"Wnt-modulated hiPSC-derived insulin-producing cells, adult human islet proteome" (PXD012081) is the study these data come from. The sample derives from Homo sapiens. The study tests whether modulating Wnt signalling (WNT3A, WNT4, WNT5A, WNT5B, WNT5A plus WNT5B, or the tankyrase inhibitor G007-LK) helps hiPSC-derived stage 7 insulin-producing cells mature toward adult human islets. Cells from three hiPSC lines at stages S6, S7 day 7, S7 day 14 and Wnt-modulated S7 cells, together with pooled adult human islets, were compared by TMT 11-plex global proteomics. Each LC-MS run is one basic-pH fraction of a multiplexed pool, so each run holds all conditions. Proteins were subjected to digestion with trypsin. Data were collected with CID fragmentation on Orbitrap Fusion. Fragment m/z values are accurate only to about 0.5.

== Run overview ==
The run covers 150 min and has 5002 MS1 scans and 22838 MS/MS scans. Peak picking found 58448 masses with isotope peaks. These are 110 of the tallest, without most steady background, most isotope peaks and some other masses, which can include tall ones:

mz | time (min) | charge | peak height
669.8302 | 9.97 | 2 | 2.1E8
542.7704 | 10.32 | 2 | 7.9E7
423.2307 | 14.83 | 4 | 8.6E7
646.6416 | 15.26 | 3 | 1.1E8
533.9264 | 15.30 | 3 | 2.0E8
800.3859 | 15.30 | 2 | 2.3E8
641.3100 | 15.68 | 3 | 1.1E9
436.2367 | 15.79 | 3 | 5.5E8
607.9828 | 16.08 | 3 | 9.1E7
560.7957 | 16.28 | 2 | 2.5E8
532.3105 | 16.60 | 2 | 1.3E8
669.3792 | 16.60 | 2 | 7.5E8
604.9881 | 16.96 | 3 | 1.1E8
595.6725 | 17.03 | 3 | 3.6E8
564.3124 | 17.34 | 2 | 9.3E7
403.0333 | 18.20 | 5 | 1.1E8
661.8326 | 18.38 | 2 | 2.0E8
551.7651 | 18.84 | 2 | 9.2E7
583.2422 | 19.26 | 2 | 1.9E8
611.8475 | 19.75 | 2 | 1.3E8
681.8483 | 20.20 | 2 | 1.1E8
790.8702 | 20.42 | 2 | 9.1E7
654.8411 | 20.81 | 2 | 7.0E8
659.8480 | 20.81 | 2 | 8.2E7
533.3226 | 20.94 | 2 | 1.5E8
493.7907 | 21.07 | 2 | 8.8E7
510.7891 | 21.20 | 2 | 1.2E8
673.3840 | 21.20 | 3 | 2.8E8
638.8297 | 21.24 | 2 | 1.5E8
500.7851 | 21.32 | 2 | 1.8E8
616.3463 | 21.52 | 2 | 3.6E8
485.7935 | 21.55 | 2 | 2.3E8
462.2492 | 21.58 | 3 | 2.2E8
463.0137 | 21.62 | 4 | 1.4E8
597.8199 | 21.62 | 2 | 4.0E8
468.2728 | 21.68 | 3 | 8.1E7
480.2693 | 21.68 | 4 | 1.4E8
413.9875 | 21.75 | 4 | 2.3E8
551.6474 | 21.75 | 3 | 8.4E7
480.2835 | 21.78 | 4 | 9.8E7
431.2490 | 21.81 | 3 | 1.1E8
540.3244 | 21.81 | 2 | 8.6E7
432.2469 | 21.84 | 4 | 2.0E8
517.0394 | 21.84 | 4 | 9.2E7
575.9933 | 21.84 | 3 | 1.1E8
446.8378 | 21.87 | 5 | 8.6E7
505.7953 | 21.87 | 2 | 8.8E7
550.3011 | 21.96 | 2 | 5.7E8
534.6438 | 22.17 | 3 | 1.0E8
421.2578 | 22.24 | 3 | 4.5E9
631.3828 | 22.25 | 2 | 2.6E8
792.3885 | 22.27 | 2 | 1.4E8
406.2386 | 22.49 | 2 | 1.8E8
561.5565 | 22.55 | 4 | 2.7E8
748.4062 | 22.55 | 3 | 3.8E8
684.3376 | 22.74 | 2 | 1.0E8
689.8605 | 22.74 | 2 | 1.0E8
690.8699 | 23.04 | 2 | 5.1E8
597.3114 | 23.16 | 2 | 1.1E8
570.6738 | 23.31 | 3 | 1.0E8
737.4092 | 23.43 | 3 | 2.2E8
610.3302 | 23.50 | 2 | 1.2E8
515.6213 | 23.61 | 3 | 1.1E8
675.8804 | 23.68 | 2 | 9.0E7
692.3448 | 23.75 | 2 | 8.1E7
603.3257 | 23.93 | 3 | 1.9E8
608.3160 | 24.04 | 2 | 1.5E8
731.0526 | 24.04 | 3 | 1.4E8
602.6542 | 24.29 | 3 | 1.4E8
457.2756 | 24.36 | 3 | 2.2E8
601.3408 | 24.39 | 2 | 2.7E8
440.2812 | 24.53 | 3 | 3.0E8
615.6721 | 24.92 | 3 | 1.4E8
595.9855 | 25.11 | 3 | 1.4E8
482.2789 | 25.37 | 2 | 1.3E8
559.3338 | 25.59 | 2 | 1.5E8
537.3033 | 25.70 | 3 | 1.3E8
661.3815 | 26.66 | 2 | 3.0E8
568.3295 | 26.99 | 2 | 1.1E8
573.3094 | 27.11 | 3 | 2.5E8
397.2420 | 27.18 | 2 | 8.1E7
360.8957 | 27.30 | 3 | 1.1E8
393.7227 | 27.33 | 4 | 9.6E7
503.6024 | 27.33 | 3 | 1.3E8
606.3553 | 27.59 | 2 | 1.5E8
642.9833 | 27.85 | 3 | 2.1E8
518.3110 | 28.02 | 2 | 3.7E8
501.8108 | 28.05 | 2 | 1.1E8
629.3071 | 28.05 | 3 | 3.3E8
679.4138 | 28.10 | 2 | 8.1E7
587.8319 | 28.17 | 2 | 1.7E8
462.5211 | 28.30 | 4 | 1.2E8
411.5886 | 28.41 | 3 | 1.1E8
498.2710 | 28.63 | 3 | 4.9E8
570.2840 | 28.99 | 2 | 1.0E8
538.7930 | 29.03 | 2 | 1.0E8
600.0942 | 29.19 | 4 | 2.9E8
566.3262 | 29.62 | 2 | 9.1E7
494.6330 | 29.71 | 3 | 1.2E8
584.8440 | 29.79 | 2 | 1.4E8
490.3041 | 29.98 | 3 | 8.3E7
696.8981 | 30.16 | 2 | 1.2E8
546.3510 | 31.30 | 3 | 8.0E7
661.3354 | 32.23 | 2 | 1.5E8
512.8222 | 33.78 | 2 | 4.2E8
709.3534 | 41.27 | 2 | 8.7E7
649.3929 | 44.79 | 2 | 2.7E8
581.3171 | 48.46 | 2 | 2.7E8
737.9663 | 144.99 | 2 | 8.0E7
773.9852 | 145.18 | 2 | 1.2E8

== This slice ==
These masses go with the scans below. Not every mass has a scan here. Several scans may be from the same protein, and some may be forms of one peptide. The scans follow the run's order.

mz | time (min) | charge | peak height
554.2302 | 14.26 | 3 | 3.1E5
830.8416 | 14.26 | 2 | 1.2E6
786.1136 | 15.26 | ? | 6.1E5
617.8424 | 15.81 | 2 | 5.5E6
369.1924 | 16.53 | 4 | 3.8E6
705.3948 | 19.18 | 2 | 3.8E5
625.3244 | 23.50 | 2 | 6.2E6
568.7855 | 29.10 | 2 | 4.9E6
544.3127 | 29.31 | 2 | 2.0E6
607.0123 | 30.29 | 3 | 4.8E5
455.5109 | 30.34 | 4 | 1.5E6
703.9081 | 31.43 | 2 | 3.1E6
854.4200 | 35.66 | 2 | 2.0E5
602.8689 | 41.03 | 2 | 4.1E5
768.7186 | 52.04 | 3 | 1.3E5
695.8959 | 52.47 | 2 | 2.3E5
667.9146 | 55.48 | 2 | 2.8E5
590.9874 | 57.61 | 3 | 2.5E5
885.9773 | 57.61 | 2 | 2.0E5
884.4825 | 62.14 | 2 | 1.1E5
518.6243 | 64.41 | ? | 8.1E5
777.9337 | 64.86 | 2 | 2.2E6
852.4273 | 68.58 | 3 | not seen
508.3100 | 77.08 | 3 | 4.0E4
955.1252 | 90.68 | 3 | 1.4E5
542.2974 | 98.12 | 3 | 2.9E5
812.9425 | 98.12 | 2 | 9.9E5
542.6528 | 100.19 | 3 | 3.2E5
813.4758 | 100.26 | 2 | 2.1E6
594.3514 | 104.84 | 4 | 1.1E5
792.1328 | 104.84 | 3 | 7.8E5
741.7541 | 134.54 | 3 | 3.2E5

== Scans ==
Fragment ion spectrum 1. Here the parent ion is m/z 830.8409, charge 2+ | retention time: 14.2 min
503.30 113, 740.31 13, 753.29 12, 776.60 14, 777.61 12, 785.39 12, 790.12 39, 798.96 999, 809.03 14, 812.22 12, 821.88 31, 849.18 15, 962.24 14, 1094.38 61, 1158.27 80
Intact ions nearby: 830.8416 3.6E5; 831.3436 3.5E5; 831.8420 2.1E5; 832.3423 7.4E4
Sequences that fit: {"[TMT6plex]-GTDGC[Carbamidomethyl]EIM[Oxidation]C[Carbamidomethyl]C[Carbamidomethyl]GR": "strong, 90%"}
Protein: Protein Wnt-2b (WNT2B, Q93097)
Interpreted peaks: 503.30 -> b3+ | 821.88 -> parent-H2O++ | 849.18 -> b6+ | 962.24 -> b7+ | 1158.27 -> y9+

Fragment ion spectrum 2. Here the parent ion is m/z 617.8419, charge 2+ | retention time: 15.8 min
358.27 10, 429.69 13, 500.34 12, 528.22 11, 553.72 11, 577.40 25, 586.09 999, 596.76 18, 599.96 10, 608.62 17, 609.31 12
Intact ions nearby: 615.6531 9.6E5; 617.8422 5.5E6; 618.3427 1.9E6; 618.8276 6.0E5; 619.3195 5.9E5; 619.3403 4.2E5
Sequences that fit: {"[TMT6plex]-QAVM[Oxidation]NSALR": "strong, 90%"}
Protein: RNA-binding protein 7 (RBM7, Q9Y580)
Interpreted peaks: none

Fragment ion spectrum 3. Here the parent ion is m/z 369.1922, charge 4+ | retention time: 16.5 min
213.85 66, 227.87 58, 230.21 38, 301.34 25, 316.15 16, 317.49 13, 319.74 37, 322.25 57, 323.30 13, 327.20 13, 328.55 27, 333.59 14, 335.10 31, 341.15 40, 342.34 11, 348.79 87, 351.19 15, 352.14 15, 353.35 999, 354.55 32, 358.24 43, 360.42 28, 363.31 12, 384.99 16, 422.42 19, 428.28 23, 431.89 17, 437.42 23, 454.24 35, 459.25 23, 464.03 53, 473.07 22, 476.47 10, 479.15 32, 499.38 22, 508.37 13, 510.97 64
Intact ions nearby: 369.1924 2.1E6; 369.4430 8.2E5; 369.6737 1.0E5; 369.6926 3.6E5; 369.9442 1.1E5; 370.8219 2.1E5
Sequences that fit: {"[TMT6plex]-SHM[Oxidation]ELTAHFR": "very strong, 99%"}
Protein: E3 SUMO-protein ligase ZNF451 (ZNF451, Q9Y4E5)
Interpreted peaks: 322.25 -> y2+ | 454.24 -> b2+ | 459.25 -> y3+

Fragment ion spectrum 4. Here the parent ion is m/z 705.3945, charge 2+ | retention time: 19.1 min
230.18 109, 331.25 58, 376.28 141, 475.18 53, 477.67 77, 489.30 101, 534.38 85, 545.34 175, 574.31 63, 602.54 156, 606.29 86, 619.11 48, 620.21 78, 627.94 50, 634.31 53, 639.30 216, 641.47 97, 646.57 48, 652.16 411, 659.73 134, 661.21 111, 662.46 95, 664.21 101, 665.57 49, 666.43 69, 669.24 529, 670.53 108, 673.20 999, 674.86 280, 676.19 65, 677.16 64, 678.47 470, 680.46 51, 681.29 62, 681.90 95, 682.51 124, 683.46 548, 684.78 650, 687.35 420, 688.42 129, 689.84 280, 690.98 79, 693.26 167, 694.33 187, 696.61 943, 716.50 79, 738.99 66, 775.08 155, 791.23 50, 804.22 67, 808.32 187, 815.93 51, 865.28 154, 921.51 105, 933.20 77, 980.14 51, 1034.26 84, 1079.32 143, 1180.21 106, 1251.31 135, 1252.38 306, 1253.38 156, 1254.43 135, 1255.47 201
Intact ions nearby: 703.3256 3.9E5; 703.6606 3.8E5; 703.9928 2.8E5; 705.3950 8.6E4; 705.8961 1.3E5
Sequences that fit: {"[TMT6plex]-TGTINC[Carbamidomethyl]GTK[TMT6plex]": "very strong, 99%"}
Protein: E3 SUMO-protein ligase ZNF451 (ZNF451, Q9Y4E5)
Interpreted peaks: 331.25 -> b1+ | 376.28 -> y1+ | 489.30 -> b3+ | 534.38 -> y3+ | 574.31 -> a4+ | 602.54 -> b4+ | 676.19 -> y4-H2O+ | 694.33 -> y4+ | 696.61 -> parent-H2O++ | 716.50 -> b5+ | 791.23 -> y5-NH3+ | 808.32 -> y5+ | 921.51 -> y6+ | 1034.26 -> b8+ | 1079.32 -> y8+

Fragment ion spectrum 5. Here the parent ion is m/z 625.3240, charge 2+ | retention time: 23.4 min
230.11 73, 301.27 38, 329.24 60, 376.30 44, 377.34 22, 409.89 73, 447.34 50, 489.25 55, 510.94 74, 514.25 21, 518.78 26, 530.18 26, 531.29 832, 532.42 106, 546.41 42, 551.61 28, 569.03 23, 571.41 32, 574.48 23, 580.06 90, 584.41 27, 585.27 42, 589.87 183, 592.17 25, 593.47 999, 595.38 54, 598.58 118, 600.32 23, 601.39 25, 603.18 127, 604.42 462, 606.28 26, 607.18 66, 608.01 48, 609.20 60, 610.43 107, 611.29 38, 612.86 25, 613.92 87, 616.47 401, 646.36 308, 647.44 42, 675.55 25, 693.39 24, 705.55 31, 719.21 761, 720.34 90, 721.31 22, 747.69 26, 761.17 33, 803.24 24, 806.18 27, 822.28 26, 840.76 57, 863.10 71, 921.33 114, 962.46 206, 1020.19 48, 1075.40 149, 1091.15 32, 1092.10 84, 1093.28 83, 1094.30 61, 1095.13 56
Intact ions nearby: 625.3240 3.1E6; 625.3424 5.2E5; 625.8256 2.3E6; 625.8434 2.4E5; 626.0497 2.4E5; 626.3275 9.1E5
Sequences that fit: {"[TMT6plex]-VC[Carbamidomethyl]DDSGVIR": "very strong, 99%"}
Protein: E3 SUMO-protein ligase ZNF451 (ZNF451, Q9Y4E5)
Interpreted peaks: 301.27 -> a1+ | 329.24 -> b1+ | 489.25 -> b2+ | 514.25 -> y5-NH3+ | 531.29 -> y5+ | 532.42 -> y5+ M+1 | 604.42 -> b3+ | 616.47 -> parent-H2O++ | 646.36 -> y6+ | 647.44 -> y6+ M+1 | 719.21 -> b4+ | 720.34 -> b4+ M+1 | 806.18 -> b5+ | 921.33 -> y8+ | 962.46 -> b7+ | 1075.40 -> b8+

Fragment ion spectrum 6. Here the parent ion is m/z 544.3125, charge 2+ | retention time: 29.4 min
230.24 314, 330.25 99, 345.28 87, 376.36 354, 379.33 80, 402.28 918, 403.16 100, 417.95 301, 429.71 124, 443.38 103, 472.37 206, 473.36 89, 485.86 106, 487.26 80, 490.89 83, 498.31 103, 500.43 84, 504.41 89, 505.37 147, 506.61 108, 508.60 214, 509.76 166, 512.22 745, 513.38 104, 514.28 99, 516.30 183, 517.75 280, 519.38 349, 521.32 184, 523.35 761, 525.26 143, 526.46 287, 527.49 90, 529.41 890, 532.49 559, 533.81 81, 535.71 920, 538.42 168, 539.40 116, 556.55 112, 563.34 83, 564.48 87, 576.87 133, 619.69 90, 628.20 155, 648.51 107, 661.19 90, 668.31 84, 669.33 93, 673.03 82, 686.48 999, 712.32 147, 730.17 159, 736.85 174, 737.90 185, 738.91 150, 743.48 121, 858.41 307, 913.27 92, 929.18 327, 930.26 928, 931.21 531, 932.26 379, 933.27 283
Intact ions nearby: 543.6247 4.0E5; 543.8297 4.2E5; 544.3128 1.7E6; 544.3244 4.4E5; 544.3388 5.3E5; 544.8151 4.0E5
Sequences that fit: {"[TMT6plex]-GRQDNIR": "strong, 90%"}
Protein: Purine-rich element-binding protein gamma (PURG, Q9UJV8)
Interpreted peaks: 402.28 -> y3+ | 403.16 -> y3+ M+1 | 443.38 -> b2+ | 535.71 -> parent-H2O++ | 686.48 -> b4+

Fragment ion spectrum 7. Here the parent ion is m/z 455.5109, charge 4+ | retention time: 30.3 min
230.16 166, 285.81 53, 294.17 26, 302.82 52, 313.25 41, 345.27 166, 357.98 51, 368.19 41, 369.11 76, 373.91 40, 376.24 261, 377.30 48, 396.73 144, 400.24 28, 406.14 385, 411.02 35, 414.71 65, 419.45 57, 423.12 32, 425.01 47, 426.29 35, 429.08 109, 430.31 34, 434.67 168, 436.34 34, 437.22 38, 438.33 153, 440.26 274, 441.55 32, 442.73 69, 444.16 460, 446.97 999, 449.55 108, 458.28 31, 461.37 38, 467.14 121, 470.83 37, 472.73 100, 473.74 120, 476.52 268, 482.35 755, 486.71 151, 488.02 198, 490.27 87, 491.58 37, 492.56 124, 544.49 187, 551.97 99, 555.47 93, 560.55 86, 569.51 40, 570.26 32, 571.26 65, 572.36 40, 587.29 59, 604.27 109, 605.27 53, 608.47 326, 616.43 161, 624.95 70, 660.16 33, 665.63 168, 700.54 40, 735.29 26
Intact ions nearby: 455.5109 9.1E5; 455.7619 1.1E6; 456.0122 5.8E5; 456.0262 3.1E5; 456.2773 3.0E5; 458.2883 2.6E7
Sequences that fit: {"[TMT6plex]-DILEHHLQNNK[TMT6plex]": "very strong, 99%"}
Protein: Nesprin-2 (SYNE2, Q8WXH0)
Interpreted peaks: 345.27 -> b1+ | 376.24 -> y1+ | 377.30 -> y1+ M+1 | 406.14 -> b8+++ | 440.26 -> b2-H2O+ | 444.16 -> b9+++ | 458.28 -> b2+ | 482.35 -> b10+++ | 488.02 -> b6++ | 490.27 -> y2+ | 544.49 -> b7++ | 560.55 -> y7++ | 571.26 -> b3+ | 604.27 -> y3+ | 605.27 -> y3+ M+1 | 608.47 -> b8++ | 624.95 -> y8++ | 665.63 -> b9++

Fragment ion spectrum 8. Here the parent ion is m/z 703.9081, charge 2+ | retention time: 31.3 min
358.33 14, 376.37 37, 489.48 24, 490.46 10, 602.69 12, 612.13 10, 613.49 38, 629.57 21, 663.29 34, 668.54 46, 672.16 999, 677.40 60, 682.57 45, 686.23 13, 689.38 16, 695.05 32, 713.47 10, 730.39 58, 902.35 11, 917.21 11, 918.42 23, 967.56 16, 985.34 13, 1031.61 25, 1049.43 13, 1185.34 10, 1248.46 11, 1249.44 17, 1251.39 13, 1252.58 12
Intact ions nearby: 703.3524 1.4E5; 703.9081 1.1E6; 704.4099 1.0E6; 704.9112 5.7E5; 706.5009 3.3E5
Sequences that fit: {"[TMT6plex]-QM[Oxidation]GDQLIK[TMT6plex]": "strong, 90%"}
Protein: Nesprin-2 (SYNE2, Q8WXH0)
Interpreted peaks: 376.37 -> y1+ | 489.48 -> y2+ | 490.46 -> y2+ M+1 | 677.40 -> b4+ | 695.05 -> parent-H2O++ | 730.39 -> y4+ | 918.42 -> b6+

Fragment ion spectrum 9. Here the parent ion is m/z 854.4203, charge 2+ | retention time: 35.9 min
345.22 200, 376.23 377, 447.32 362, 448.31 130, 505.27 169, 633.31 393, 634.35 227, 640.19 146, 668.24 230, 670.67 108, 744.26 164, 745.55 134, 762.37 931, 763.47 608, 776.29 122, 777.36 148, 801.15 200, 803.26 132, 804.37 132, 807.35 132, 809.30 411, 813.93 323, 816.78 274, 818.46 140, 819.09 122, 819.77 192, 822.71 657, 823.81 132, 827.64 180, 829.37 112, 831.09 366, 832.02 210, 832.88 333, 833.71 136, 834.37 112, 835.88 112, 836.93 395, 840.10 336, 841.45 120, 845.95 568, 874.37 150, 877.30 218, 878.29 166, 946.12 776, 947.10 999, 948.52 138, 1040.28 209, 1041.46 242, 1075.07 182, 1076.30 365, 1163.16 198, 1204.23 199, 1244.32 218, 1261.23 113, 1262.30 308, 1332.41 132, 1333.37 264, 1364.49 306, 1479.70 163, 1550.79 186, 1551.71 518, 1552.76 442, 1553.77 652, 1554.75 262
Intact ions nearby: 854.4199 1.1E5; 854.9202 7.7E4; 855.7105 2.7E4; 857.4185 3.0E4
Sequences that fit: {"[TMT6plex]-DC[Carbamidomethyl]YYDESVAK[TMT6plex]": "very strong, 99%"}
Protein: Laminin subunit alpha-1 (LAMA1, P25391)
Interpreted peaks: 345.22 -> b1+ | 376.23 -> y1+ | 447.32 -> y2+ | 448.31 -> y2+ M+1 | 505.27 -> b2+ | 633.31 -> y4+ | 640.19 -> a3+ | 668.24 -> b3+ | 762.37 -> y5+ | 803.26 -> a4+ | 831.09 -> b4+ | 832.02 -> b4+ M+1 | 877.30 -> y6+ | 946.12 -> b5+ | 1040.28 -> y7+ | 1332.41 -> b9+

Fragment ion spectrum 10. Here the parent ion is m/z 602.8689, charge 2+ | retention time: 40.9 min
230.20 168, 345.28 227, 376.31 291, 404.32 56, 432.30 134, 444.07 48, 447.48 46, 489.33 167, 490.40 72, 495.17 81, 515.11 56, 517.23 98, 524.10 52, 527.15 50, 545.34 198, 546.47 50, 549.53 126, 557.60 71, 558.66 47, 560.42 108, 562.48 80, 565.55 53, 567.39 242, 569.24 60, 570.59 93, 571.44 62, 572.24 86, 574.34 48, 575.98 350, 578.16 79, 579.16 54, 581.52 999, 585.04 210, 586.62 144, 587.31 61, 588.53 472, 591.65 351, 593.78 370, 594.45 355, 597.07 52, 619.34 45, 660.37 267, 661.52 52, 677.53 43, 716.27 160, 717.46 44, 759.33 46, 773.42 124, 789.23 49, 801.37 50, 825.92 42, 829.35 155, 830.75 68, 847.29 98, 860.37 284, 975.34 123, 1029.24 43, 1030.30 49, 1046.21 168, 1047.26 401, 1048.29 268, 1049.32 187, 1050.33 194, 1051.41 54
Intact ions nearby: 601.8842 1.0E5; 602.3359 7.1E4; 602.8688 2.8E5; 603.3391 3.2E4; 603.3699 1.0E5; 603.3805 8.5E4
Sequences that fit: {"[TMT6plex]-DSLGNLK[TMT6plex]": "strong, 90%"}
Protein: Nesprin-2 (SYNE2, Q8WXH0) (or a close relative)
Interpreted peaks: 345.28 -> b1+ | 376.31 -> y1+ | 404.32 -> a2+ | 432.30 -> b2+ | 489.33 -> y2+ | 490.40 -> y2+ M+1 | 517.23 -> a3+ | 527.15 -> b3-H2O+ | 545.34 -> b3+ | 546.47 -> b3+ M+1 | 574.34 -> a4+ | 593.78 -> parent-H2O++ | 660.37 -> y4+ | 661.52 -> y4+ M+1 | 716.27 -> b5+ | 717.46 -> b5+ M+1 | 773.42 -> y5+ | 829.35 -> b6+ | 860.37 -> y6+

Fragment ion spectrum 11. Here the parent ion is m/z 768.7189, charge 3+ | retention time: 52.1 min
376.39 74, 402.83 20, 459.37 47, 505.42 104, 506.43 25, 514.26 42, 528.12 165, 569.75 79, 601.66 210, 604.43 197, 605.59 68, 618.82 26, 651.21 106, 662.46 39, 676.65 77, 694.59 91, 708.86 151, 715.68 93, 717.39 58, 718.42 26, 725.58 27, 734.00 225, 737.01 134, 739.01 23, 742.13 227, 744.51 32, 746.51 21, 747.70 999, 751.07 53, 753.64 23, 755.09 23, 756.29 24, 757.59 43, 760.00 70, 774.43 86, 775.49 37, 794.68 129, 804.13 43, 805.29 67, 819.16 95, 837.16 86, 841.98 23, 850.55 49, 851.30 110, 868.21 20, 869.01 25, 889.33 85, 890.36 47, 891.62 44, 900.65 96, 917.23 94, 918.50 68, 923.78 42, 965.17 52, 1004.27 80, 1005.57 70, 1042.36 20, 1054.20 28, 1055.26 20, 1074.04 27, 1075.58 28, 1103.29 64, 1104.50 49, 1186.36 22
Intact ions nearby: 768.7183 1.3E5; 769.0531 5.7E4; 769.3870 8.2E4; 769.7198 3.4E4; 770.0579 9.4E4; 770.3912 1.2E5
Sequences that fit: {"[TMT6plex]-NDANC[Carbamidomethyl]IHM[Oxidation]VDN[Deamidated]GIVEK[TMT6plex]": "moderate, 75%", "[TMT6plex]-NDAN[Deamidated]C[Carbamidomethyl]IHM[Oxidation]VDNGIVEK[TMT6plex]": "very weak, 5%", "something unlisted": "very weak, 20%"}
Protein: Rap1 GTPase-GDP dissociation stimulator 1 (RAP1GDS1, P52306), if the peptide is right
Interpreted peaks (first sequence): 505.42 -> y2+ | 506.43 -> y2+ M+1 | 528.12 -> b7++ | 601.66 -> b8++ | 604.43 -> y3+ | 605.59 -> y3+ M+1 | 651.21 -> b9++ | 694.59 -> y10++ | 717.39 -> y4+ | 718.42 -> y4+ M+1 | 751.07 -> y11++ | 774.43 -> y5+ | 775.49 -> y5+ M+1 | 794.68 -> b12++ | 851.30 -> b13++ | 889.33 -> y6+ | 890.36 -> y6+ M+1 | 900.65 -> b14++ | 917.23 -> b6+

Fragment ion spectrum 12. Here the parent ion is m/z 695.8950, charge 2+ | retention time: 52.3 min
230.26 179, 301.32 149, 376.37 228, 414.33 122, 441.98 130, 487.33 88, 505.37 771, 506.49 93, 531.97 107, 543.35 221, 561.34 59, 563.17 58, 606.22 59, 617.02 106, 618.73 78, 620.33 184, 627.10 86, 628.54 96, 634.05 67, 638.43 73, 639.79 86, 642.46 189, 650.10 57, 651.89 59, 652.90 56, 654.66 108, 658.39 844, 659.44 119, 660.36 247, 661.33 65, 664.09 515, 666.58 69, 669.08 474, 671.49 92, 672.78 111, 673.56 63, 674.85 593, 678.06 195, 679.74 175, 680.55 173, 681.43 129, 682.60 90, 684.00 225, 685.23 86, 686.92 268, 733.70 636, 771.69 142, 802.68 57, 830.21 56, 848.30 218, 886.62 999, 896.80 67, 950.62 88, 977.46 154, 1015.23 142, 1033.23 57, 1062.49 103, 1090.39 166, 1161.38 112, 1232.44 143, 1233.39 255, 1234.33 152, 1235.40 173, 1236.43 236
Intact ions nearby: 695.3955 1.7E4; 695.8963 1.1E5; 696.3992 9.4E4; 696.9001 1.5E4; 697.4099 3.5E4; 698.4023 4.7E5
Sequences that fit: {"[TMT6plex]-ALEDIDEK[TMT6plex]": "very strong, 99%"}
Protein: Nesprin-2 (SYNE2, Q8WXH0)
Interpreted peaks: 301.32 -> b1+ | 376.37 -> y1+ | 414.33 -> b2+ | 487.33 -> y2-H2O+ | 505.37 -> y2+ | 506.49 -> y2+ M+1 | 543.35 -> b3+ | 620.33 -> y3+ | 658.39 -> b4+ | 659.44 -> b4+ M+1 | 686.92 -> parent-H2O++ | 733.70 -> y4+ | 848.30 -> y5+ | 886.62 -> b6+ | 977.46 -> y6+ | 1090.39 -> y7+

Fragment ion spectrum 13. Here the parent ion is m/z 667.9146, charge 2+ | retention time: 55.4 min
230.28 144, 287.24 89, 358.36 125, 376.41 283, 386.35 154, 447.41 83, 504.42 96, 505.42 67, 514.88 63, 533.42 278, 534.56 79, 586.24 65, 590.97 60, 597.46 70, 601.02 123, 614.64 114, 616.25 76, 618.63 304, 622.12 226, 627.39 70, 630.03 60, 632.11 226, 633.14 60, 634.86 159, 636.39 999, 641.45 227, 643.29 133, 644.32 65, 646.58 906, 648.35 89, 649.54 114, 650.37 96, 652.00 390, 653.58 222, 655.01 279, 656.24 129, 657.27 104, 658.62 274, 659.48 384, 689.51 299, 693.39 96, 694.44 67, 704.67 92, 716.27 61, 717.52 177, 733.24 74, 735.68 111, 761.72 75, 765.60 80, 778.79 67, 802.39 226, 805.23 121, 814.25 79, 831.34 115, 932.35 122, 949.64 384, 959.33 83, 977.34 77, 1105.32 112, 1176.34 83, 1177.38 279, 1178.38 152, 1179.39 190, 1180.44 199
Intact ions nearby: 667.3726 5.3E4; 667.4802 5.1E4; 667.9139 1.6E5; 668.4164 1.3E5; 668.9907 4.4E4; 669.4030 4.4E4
Sequences that fit: {"[TMT6plex]-GVFLANQK[TMT6plex]": "very strong, 99%"}
Protein: VPS10 domain-containing receptor SorCS2 (SORCS2, Q96PQ0)
Interpreted peaks: 287.24 -> b1+ | 358.36 -> a2+ or y1-H2O+ | 376.41 -> y1+ | 386.35 -> b2+ | 504.42 -> y2+ | 533.42 -> b3+ | 534.56 -> b3+ M+1 | 618.63 -> y3+ | 646.58 -> b4+ | 689.51 -> y4+ | 717.52 -> b5+ | 949.64 -> y6+

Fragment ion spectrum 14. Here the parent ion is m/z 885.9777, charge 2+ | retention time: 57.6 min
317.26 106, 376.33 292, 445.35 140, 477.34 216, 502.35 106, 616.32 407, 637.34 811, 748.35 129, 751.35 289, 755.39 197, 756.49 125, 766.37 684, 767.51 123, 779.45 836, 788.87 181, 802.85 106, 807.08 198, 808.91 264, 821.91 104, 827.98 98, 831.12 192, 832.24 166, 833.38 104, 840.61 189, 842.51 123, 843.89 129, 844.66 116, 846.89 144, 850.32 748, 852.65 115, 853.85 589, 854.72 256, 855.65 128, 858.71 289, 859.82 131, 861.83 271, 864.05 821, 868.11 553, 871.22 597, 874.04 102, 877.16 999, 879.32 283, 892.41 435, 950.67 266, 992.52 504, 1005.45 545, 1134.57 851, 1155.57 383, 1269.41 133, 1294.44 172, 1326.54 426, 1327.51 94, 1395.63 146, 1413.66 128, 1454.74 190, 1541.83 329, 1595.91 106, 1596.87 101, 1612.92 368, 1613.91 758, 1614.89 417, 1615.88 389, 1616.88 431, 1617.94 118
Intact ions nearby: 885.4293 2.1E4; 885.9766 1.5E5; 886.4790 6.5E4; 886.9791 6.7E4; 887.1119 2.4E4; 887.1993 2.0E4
Sequences that fit: {"[TMT6plex]-SQGNYLLEC[Carbamidomethyl]TK[TMT6plex]": "very strong, 99%"}
Protein: Nesprin-2 (SYNE2, Q8WXH0)
Interpreted peaks: 317.26 -> b1+ | 376.33 -> y1+ | 445.35 -> b2+ | 477.34 -> y2+ | 502.35 -> b3+ | 616.32 -> b4+ | 637.34 -> y3+ | 748.35 -> y4-H2O+ | 751.35 -> a5+ | 766.37 -> y4+ | 767.51 -> y4+ M+1 | 779.45 -> b5+ | 877.16 -> parent-H2O++ | 879.32 -> y5+ | 892.41 -> b6+ | 992.52 -> y6+ | 1005.45 -> b7+ | 1134.57 -> b8+ | 1155.57 -> y7+ | 1326.54 -> y9+ | 1327.51 -> y9+ M+1 | 1395.63 -> b10+ | 1454.74 -> y10+

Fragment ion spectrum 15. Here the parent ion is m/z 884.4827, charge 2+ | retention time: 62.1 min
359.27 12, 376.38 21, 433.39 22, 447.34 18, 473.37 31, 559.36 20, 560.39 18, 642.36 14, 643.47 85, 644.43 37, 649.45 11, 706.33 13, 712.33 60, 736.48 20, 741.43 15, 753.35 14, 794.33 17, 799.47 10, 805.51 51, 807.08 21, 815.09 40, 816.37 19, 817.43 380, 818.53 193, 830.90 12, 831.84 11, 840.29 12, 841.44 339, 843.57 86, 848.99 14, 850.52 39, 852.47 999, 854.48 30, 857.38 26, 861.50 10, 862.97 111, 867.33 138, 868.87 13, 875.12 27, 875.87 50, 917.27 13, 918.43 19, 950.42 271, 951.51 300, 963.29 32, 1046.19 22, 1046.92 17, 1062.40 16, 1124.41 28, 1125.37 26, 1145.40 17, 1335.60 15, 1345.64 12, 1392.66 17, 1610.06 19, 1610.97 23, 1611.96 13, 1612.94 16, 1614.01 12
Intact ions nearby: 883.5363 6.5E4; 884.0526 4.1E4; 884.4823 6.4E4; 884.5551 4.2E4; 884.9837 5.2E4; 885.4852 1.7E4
Sequences that fit: {"[TMT6plex]-ESLM[Oxidation]VLNSSEGK[TMT6plex]": "strong, 90%"}
Protein: Nesprin-2 (SYNE2, Q8WXH0)
Interpreted peaks: 376.38 -> y1+ | 433.39 -> y2+ | 473.37 -> y7-H2O++ | 736.48 -> y5+ | 805.51 -> b5+ | 850.52 -> y6+

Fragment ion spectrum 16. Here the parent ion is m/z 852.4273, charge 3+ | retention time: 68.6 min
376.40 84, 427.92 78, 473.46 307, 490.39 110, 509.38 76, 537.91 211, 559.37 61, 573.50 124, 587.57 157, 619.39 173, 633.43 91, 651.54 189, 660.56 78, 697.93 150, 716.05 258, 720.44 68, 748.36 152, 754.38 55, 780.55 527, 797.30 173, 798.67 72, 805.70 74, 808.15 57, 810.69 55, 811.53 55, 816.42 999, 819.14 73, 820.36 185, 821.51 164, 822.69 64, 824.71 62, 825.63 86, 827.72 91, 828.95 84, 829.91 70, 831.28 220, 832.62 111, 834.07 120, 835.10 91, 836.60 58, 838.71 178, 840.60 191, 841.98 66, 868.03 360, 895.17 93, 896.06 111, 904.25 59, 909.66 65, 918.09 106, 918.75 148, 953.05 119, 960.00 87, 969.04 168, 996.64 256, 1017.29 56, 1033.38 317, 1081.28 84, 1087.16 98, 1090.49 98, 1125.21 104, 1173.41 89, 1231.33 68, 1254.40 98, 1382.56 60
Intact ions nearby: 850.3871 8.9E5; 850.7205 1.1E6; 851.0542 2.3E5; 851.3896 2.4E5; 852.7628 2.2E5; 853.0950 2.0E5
Sequences that fit: {"[TMT6plex]-LSETHGYGVQEEFTEENK[TMT6plex]": "very strong, 99%"}
Protein: Nesprin-2 (SYNE2, Q8WXH0)
Interpreted peaks: 376.40 -> y1+ | 427.92 -> b6++ | 490.39 -> y2+ | 509.38 -> b7++ | 537.91 -> b8++ | 559.37 -> b3+ | 587.57 -> b9++ | 619.39 -> y3+ | 651.54 -> b10++ | 716.05 -> b11++ | 748.36 -> y4+ | 780.55 -> b12++ | 797.30 -> b5+ | 960.00 -> b15-H2O++ | 969.04 -> b15++ | 996.64 -> y6+ | 1033.38 -> b16++ | 1090.49 -> b17++ | 1173.41 -> b9+ | 1254.40 -> y8+ | 1382.56 -> y9+

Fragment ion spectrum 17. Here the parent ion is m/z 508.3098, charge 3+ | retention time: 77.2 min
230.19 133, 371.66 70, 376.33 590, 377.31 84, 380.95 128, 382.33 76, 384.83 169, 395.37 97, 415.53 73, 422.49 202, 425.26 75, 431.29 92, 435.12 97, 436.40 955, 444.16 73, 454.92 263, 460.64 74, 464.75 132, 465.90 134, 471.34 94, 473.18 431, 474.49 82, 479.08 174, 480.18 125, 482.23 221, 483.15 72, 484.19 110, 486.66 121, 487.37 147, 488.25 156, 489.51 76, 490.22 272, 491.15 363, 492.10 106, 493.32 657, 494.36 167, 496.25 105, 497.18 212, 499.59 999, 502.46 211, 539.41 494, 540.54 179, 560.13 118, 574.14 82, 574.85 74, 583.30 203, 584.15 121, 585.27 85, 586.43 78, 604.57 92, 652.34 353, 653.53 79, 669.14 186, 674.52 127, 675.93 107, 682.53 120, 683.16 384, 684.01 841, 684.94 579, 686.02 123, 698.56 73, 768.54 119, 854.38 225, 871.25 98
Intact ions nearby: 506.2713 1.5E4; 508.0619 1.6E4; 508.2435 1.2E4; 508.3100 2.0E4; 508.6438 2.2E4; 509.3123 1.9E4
Sequences that fit: {"[TMT6plex]-RIWGELYK[TMT6plex]": "very strong, 99%"}
Protein: Nucleolar GTP-binding protein 2 (GNL2, Q13823)
Interpreted peaks: 371.66 -> b4++ | 376.33 -> y1+ | 377.31 -> y1+ M+1 | 382.33 -> y4-H2O++ | 436.40 -> b5++ | 471.34 -> a2+ | 499.59 -> b2+ | 502.46 -> parent-H2O+++ | 539.41 -> y2+ | 540.54 -> y2+ M+1 | 652.34 -> y3+ | 653.53 -> y3+ M+1

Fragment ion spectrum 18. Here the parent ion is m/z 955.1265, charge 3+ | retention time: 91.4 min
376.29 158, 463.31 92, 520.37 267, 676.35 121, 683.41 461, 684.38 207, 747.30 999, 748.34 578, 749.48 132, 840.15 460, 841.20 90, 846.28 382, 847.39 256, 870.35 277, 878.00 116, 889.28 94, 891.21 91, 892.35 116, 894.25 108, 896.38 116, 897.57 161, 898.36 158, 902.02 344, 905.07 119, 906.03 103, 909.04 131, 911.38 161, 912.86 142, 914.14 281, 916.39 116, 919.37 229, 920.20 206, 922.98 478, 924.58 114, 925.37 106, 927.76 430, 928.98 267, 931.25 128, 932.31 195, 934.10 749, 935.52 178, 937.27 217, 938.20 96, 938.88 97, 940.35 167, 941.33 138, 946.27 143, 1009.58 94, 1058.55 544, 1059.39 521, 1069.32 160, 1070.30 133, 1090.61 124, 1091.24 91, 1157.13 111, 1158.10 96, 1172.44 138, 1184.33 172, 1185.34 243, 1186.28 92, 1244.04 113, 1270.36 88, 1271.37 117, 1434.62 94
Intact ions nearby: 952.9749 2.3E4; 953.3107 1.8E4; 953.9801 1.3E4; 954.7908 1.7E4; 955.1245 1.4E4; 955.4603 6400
Sequences that fit: unknown

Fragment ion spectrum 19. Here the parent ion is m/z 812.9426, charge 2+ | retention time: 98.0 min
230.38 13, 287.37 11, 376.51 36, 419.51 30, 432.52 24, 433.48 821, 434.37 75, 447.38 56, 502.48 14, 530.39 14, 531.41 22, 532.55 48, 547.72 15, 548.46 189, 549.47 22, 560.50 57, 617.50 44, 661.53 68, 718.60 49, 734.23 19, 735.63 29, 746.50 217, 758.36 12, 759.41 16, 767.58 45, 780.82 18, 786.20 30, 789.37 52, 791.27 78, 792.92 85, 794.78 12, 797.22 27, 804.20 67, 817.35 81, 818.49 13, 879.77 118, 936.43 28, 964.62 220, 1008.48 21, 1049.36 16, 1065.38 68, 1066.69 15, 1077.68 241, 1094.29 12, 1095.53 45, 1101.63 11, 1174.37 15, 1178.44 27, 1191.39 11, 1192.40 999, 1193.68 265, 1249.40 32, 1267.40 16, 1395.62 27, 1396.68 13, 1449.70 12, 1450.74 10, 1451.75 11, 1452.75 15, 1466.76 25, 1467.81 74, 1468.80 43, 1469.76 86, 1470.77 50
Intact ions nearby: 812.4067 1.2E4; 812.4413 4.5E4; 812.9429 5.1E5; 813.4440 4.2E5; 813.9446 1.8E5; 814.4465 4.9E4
Sequences that fit: {"[TMT6plex]-GC[Carbamidomethyl]LGEAFLN[Deamidated]GK[TMT6plex]": "very strong, 98%"}
Protein: Laminin subunit alpha-1 (LAMA1, P25391)
Interpreted peaks: 376.51 -> y1+ | 433.48 -> y2+ | 434.37 -> y2+ M+1 | 447.38 -> b2+ | 531.41 -> y3-NH3+ | 532.55 -> a3+ | 548.46 -> y3+ | 549.47 -> y3+ M+1 | 560.50 -> b3+ | 617.50 -> b4+ | 661.53 -> y4+ | 718.60 -> a5+ | 746.50 -> b5+ | 804.20 -> parent-H2O++ | 817.35 -> b6+ | 818.49 -> b6+ M+1 | 879.77 -> y6+ | 964.62 -> b7+ | 1077.68 -> b8+

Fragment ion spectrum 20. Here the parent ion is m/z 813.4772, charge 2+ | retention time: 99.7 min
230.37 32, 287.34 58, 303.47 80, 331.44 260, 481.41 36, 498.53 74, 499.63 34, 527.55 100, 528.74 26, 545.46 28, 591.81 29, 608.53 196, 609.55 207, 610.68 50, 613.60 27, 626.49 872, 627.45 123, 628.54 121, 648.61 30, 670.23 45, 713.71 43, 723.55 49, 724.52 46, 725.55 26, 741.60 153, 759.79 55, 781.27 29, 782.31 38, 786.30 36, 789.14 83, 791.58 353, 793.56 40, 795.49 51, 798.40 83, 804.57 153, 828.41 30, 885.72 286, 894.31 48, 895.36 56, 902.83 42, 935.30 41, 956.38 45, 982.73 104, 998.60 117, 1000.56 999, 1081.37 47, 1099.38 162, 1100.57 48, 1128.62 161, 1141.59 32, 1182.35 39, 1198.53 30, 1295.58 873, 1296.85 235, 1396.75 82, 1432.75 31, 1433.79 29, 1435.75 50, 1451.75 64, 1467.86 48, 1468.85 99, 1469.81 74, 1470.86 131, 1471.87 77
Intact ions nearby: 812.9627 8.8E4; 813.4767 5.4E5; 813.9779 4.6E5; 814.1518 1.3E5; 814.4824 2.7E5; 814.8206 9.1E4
Sequences that fit: {"[TMT6plex]-TPVTLGSDQPLLR": "very strong, 99%"}
Protein: Laminin subunit alpha-1 (LAMA1, P25391)
Interpreted peaks: 303.47 -> a1+ | 331.44 -> b1+ | 481.41 -> y4-NH3+ | 498.53 -> y4+ | 527.55 -> b3+ | 528.74 -> b3+ M+1 | 608.53 -> y5-H2O+ | 609.55 -> y5-NH3+ | 626.49 -> y5+ | 627.45 -> y5+ M+1 | 648.61 -> y12++ | 713.71 -> a5+ | 741.60 -> b5+ or y6+ | 798.40 -> b6+ | 804.57 -> parent-H2O++ | 885.72 -> b7+ or y8+ | 982.73 -> b8-H2O+ | 998.60 -> y9+ | 1000.56 -> b8+ | 1128.62 -> b9+ | 1295.58 -> y12+ | 1451.75 -> b12+

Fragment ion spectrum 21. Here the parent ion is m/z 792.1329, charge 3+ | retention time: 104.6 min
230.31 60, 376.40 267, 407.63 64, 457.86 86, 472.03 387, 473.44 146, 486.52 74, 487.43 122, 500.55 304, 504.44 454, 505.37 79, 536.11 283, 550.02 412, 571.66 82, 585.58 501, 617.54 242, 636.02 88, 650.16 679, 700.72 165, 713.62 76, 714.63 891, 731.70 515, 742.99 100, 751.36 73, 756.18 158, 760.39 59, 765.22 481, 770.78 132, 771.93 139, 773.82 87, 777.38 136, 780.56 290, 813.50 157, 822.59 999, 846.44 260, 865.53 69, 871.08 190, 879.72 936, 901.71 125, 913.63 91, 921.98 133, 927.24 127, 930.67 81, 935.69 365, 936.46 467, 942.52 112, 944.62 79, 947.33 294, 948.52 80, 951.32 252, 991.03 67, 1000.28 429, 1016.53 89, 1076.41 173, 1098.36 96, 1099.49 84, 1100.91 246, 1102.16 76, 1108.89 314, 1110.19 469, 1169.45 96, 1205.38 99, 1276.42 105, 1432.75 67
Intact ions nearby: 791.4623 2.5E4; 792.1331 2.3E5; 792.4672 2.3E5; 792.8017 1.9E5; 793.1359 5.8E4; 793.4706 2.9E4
Sequences that fit: {"[TMT6plex]-IK[TMT6plex]LEGVAEETDNLQK[TMT6plex]": "very strong, 99%"}
Protein: Laminin subunit alpha-1 (LAMA1, P25391)
Interpreted peaks: 376.40 -> y1+ | 407.63 -> b3++ | 472.03 -> b4++ | 486.52 -> y2-H2O+ | 487.43 -> y2-NH3+ | 500.55 -> b5++ | 504.44 -> y2+ | 505.37 -> y2+ M+1 | 550.02 -> b6++ | 585.58 -> b7++ | 617.54 -> y3+ | 650.16 -> b8++ | 700.72 -> b2+ | 713.62 -> y4-H2O+ | 714.63 -> b9++ | 731.70 -> y4+ | 756.18 -> b10-H2O++ | 765.22 -> b10++ | 813.50 -> b3+ or b11-H2O++ | 822.59 -> b11++ | 846.44 -> y5+ | 879.72 -> b12++ | 927.24 -> b13-H2O++ | 930.67 -> y6-NH3+ | 936.46 -> b13++ | 942.52 -> b4+ | 991.03 -> b14-H2O++ | 1000.28 -> b14++ | 1016.53 -> y14++ | 1432.75 -> y11+

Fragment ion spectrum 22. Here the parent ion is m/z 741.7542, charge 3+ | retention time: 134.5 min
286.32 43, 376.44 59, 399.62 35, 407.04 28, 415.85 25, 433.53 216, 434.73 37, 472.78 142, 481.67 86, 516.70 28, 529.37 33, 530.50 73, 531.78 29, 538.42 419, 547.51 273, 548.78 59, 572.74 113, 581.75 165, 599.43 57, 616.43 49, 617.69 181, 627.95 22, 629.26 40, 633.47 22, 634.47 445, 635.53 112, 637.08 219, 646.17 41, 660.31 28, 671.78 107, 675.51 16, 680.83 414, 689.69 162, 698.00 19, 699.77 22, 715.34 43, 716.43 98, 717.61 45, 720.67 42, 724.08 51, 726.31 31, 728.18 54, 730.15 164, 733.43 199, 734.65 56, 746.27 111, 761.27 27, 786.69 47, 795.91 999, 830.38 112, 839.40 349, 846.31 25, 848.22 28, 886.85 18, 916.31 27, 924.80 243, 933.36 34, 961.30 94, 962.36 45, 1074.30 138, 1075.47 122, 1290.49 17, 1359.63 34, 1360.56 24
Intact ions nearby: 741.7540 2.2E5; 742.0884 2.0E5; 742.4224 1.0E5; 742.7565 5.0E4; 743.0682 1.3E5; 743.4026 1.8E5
Sequences that fit: {"[TMT6plex]-TVTETSLLSESLVSNGK[TMT6plex]": "very strong, 99%"}
Protein: Laminin subunit alpha-1 (LAMA1, P25391)
Interpreted peaks: 376.44 -> y1+ | 433.53 -> y2+ | 531.78 -> y8++ | 547.51 -> y3+ | 581.75 -> b9++ | 616.43 -> y4-H2O+ | 634.47 -> y4+ | 635.53 -> y4+ M+1 | 637.08 -> b10-H2O++ | 646.17 -> b10++ | 660.31 -> b4+ | 680.83 -> b11-H2O++ | 689.69 -> b11++ | 716.43 -> y5-NH3+ | 717.61 -> y5-NH3+ M+1 | 733.43 -> y5+ | 746.27 -> b12++ | 761.27 -> b5+ | 795.91 -> b13++ | 830.38 -> b6-H2O+ or b14-H2O++ | 839.40 -> b14++ | 924.80 -> b16++

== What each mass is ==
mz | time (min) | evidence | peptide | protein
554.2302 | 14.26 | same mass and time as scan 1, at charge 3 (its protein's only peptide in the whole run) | [TMT6plex]-GTDGC[Carbamidomethyl]EIM[Oxidation]C[Carbamidomethyl]C[Carbamidomethyl]GR | WNT2B (rests on one peptide)
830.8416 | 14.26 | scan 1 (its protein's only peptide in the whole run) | [TMT6plex]-GTDGC[Carbamidomethyl]EIM[Oxidation]C[Carbamidomethyl]C[Carbamidomethyl]GR | WNT2B (rests on one peptide)
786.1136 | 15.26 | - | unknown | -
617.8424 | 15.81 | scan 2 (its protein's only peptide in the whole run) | [TMT6plex]-QAVM[Oxidation]NSALR | RBM7 (rests on one peptide)
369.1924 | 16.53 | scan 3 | [TMT6plex]-SHM[Oxidation]ELTAHFR | ZNF451
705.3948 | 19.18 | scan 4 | [TMT6plex]-TGTINC[Carbamidomethyl]GTK[TMT6plex] | ZNF451
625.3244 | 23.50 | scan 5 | [TMT6plex]-VC[Carbamidomethyl]DDSGVIR | ZNF451
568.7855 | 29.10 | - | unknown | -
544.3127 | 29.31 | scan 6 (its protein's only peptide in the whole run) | [TMT6plex]-GRQDNIR | PURG (rests on one peptide)
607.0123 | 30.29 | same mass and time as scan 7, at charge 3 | [TMT6plex]-DILEHHLQNNK[TMT6plex] | SYNE2
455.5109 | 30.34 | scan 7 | [TMT6plex]-DILEHHLQNNK[TMT6plex] | SYNE2
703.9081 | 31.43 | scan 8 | [TMT6plex]-QM[Oxidation]GDQLIK[TMT6plex] | SYNE2
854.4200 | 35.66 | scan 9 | [TMT6plex]-DC[Carbamidomethyl]YYDESVAK[TMT6plex] | LAMA1
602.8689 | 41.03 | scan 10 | [TMT6plex]-DSLGNLK[TMT6plex] | SYNE2 (or a close relative)
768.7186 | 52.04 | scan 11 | [TMT6plex]-NDANC[Carbamidomethyl]IHM[Oxidation]VDN[Deamidated]GIVEK[TMT6plex] (uncertain) | RAP1GDS1, if the peptide is right
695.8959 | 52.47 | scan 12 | [TMT6plex]-ALEDIDEK[TMT6plex] | SYNE2
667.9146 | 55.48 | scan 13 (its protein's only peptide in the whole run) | [TMT6plex]-GVFLANQK[TMT6plex] | SORCS2 (rests on one peptide)
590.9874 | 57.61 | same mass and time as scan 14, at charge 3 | [TMT6plex]-SQGNYLLEC[Carbamidomethyl]TK[TMT6plex] | SYNE2
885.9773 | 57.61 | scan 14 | [TMT6plex]-SQGNYLLEC[Carbamidomethyl]TK[TMT6plex] | SYNE2
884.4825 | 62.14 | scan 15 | [TMT6plex]-ESLM[Oxidation]VLNSSEGK[TMT6plex] | SYNE2
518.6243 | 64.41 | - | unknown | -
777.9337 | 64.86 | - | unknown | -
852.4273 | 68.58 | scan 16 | [TMT6plex]-LSETHGYGVQEEFTEENK[TMT6plex] | SYNE2
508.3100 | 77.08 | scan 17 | [TMT6plex]-RIWGELYK[TMT6plex] | GNL2
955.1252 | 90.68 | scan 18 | unknown | -
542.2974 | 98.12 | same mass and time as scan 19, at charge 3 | [TMT6plex]-GC[Carbamidomethyl]LGEAFLN[Deamidated]GK[TMT6plex] | LAMA1
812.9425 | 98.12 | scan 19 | [TMT6plex]-GC[Carbamidomethyl]LGEAFLN[Deamidated]GK[TMT6plex] | LAMA1
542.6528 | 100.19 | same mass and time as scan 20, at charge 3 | [TMT6plex]-TPVTLGSDQPLLR | LAMA1
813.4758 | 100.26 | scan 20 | [TMT6plex]-TPVTLGSDQPLLR | LAMA1
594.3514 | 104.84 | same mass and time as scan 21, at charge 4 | [TMT6plex]-IK[TMT6plex]LEGVAEETDNLQK[TMT6plex] | LAMA1
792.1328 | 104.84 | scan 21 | [TMT6plex]-IK[TMT6plex]LEGVAEETDNLQK[TMT6plex] | LAMA1
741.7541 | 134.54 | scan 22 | [TMT6plex]-TVTETSLLSESLVSNGK[TMT6plex] | LAMA1

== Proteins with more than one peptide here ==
- Scans 3, 4 and 5: 3 peptides of E3 SUMO-protein ligase ZNF451 (ZNF451, Q9Y4E5). These scans cover residues 145-153, 326-335 and 506-514 of its 1061 residues.
- Scans 7, 8, 10, 12, 14, 15 and 16: 7 peptides of Nesprin-2 (SYNE2, Q8WXH0). These scans cover residues 1124-1134, 1410-1427, 2062-2073, 2204-2214, 2572-2578, 3667-3674 and 5975-5982 of its 6885 residues. 1 of the peptides could also come from a close relative.
- Scans 9, 19, 20, 21 and 22: 5 peptides of Laminin subunit alpha-1 (LAMA1, P25391). These scans cover residues 335-344, 1168-1180, 1617-1631, 1926-1942 and 2270-2280 of its 3075 residues.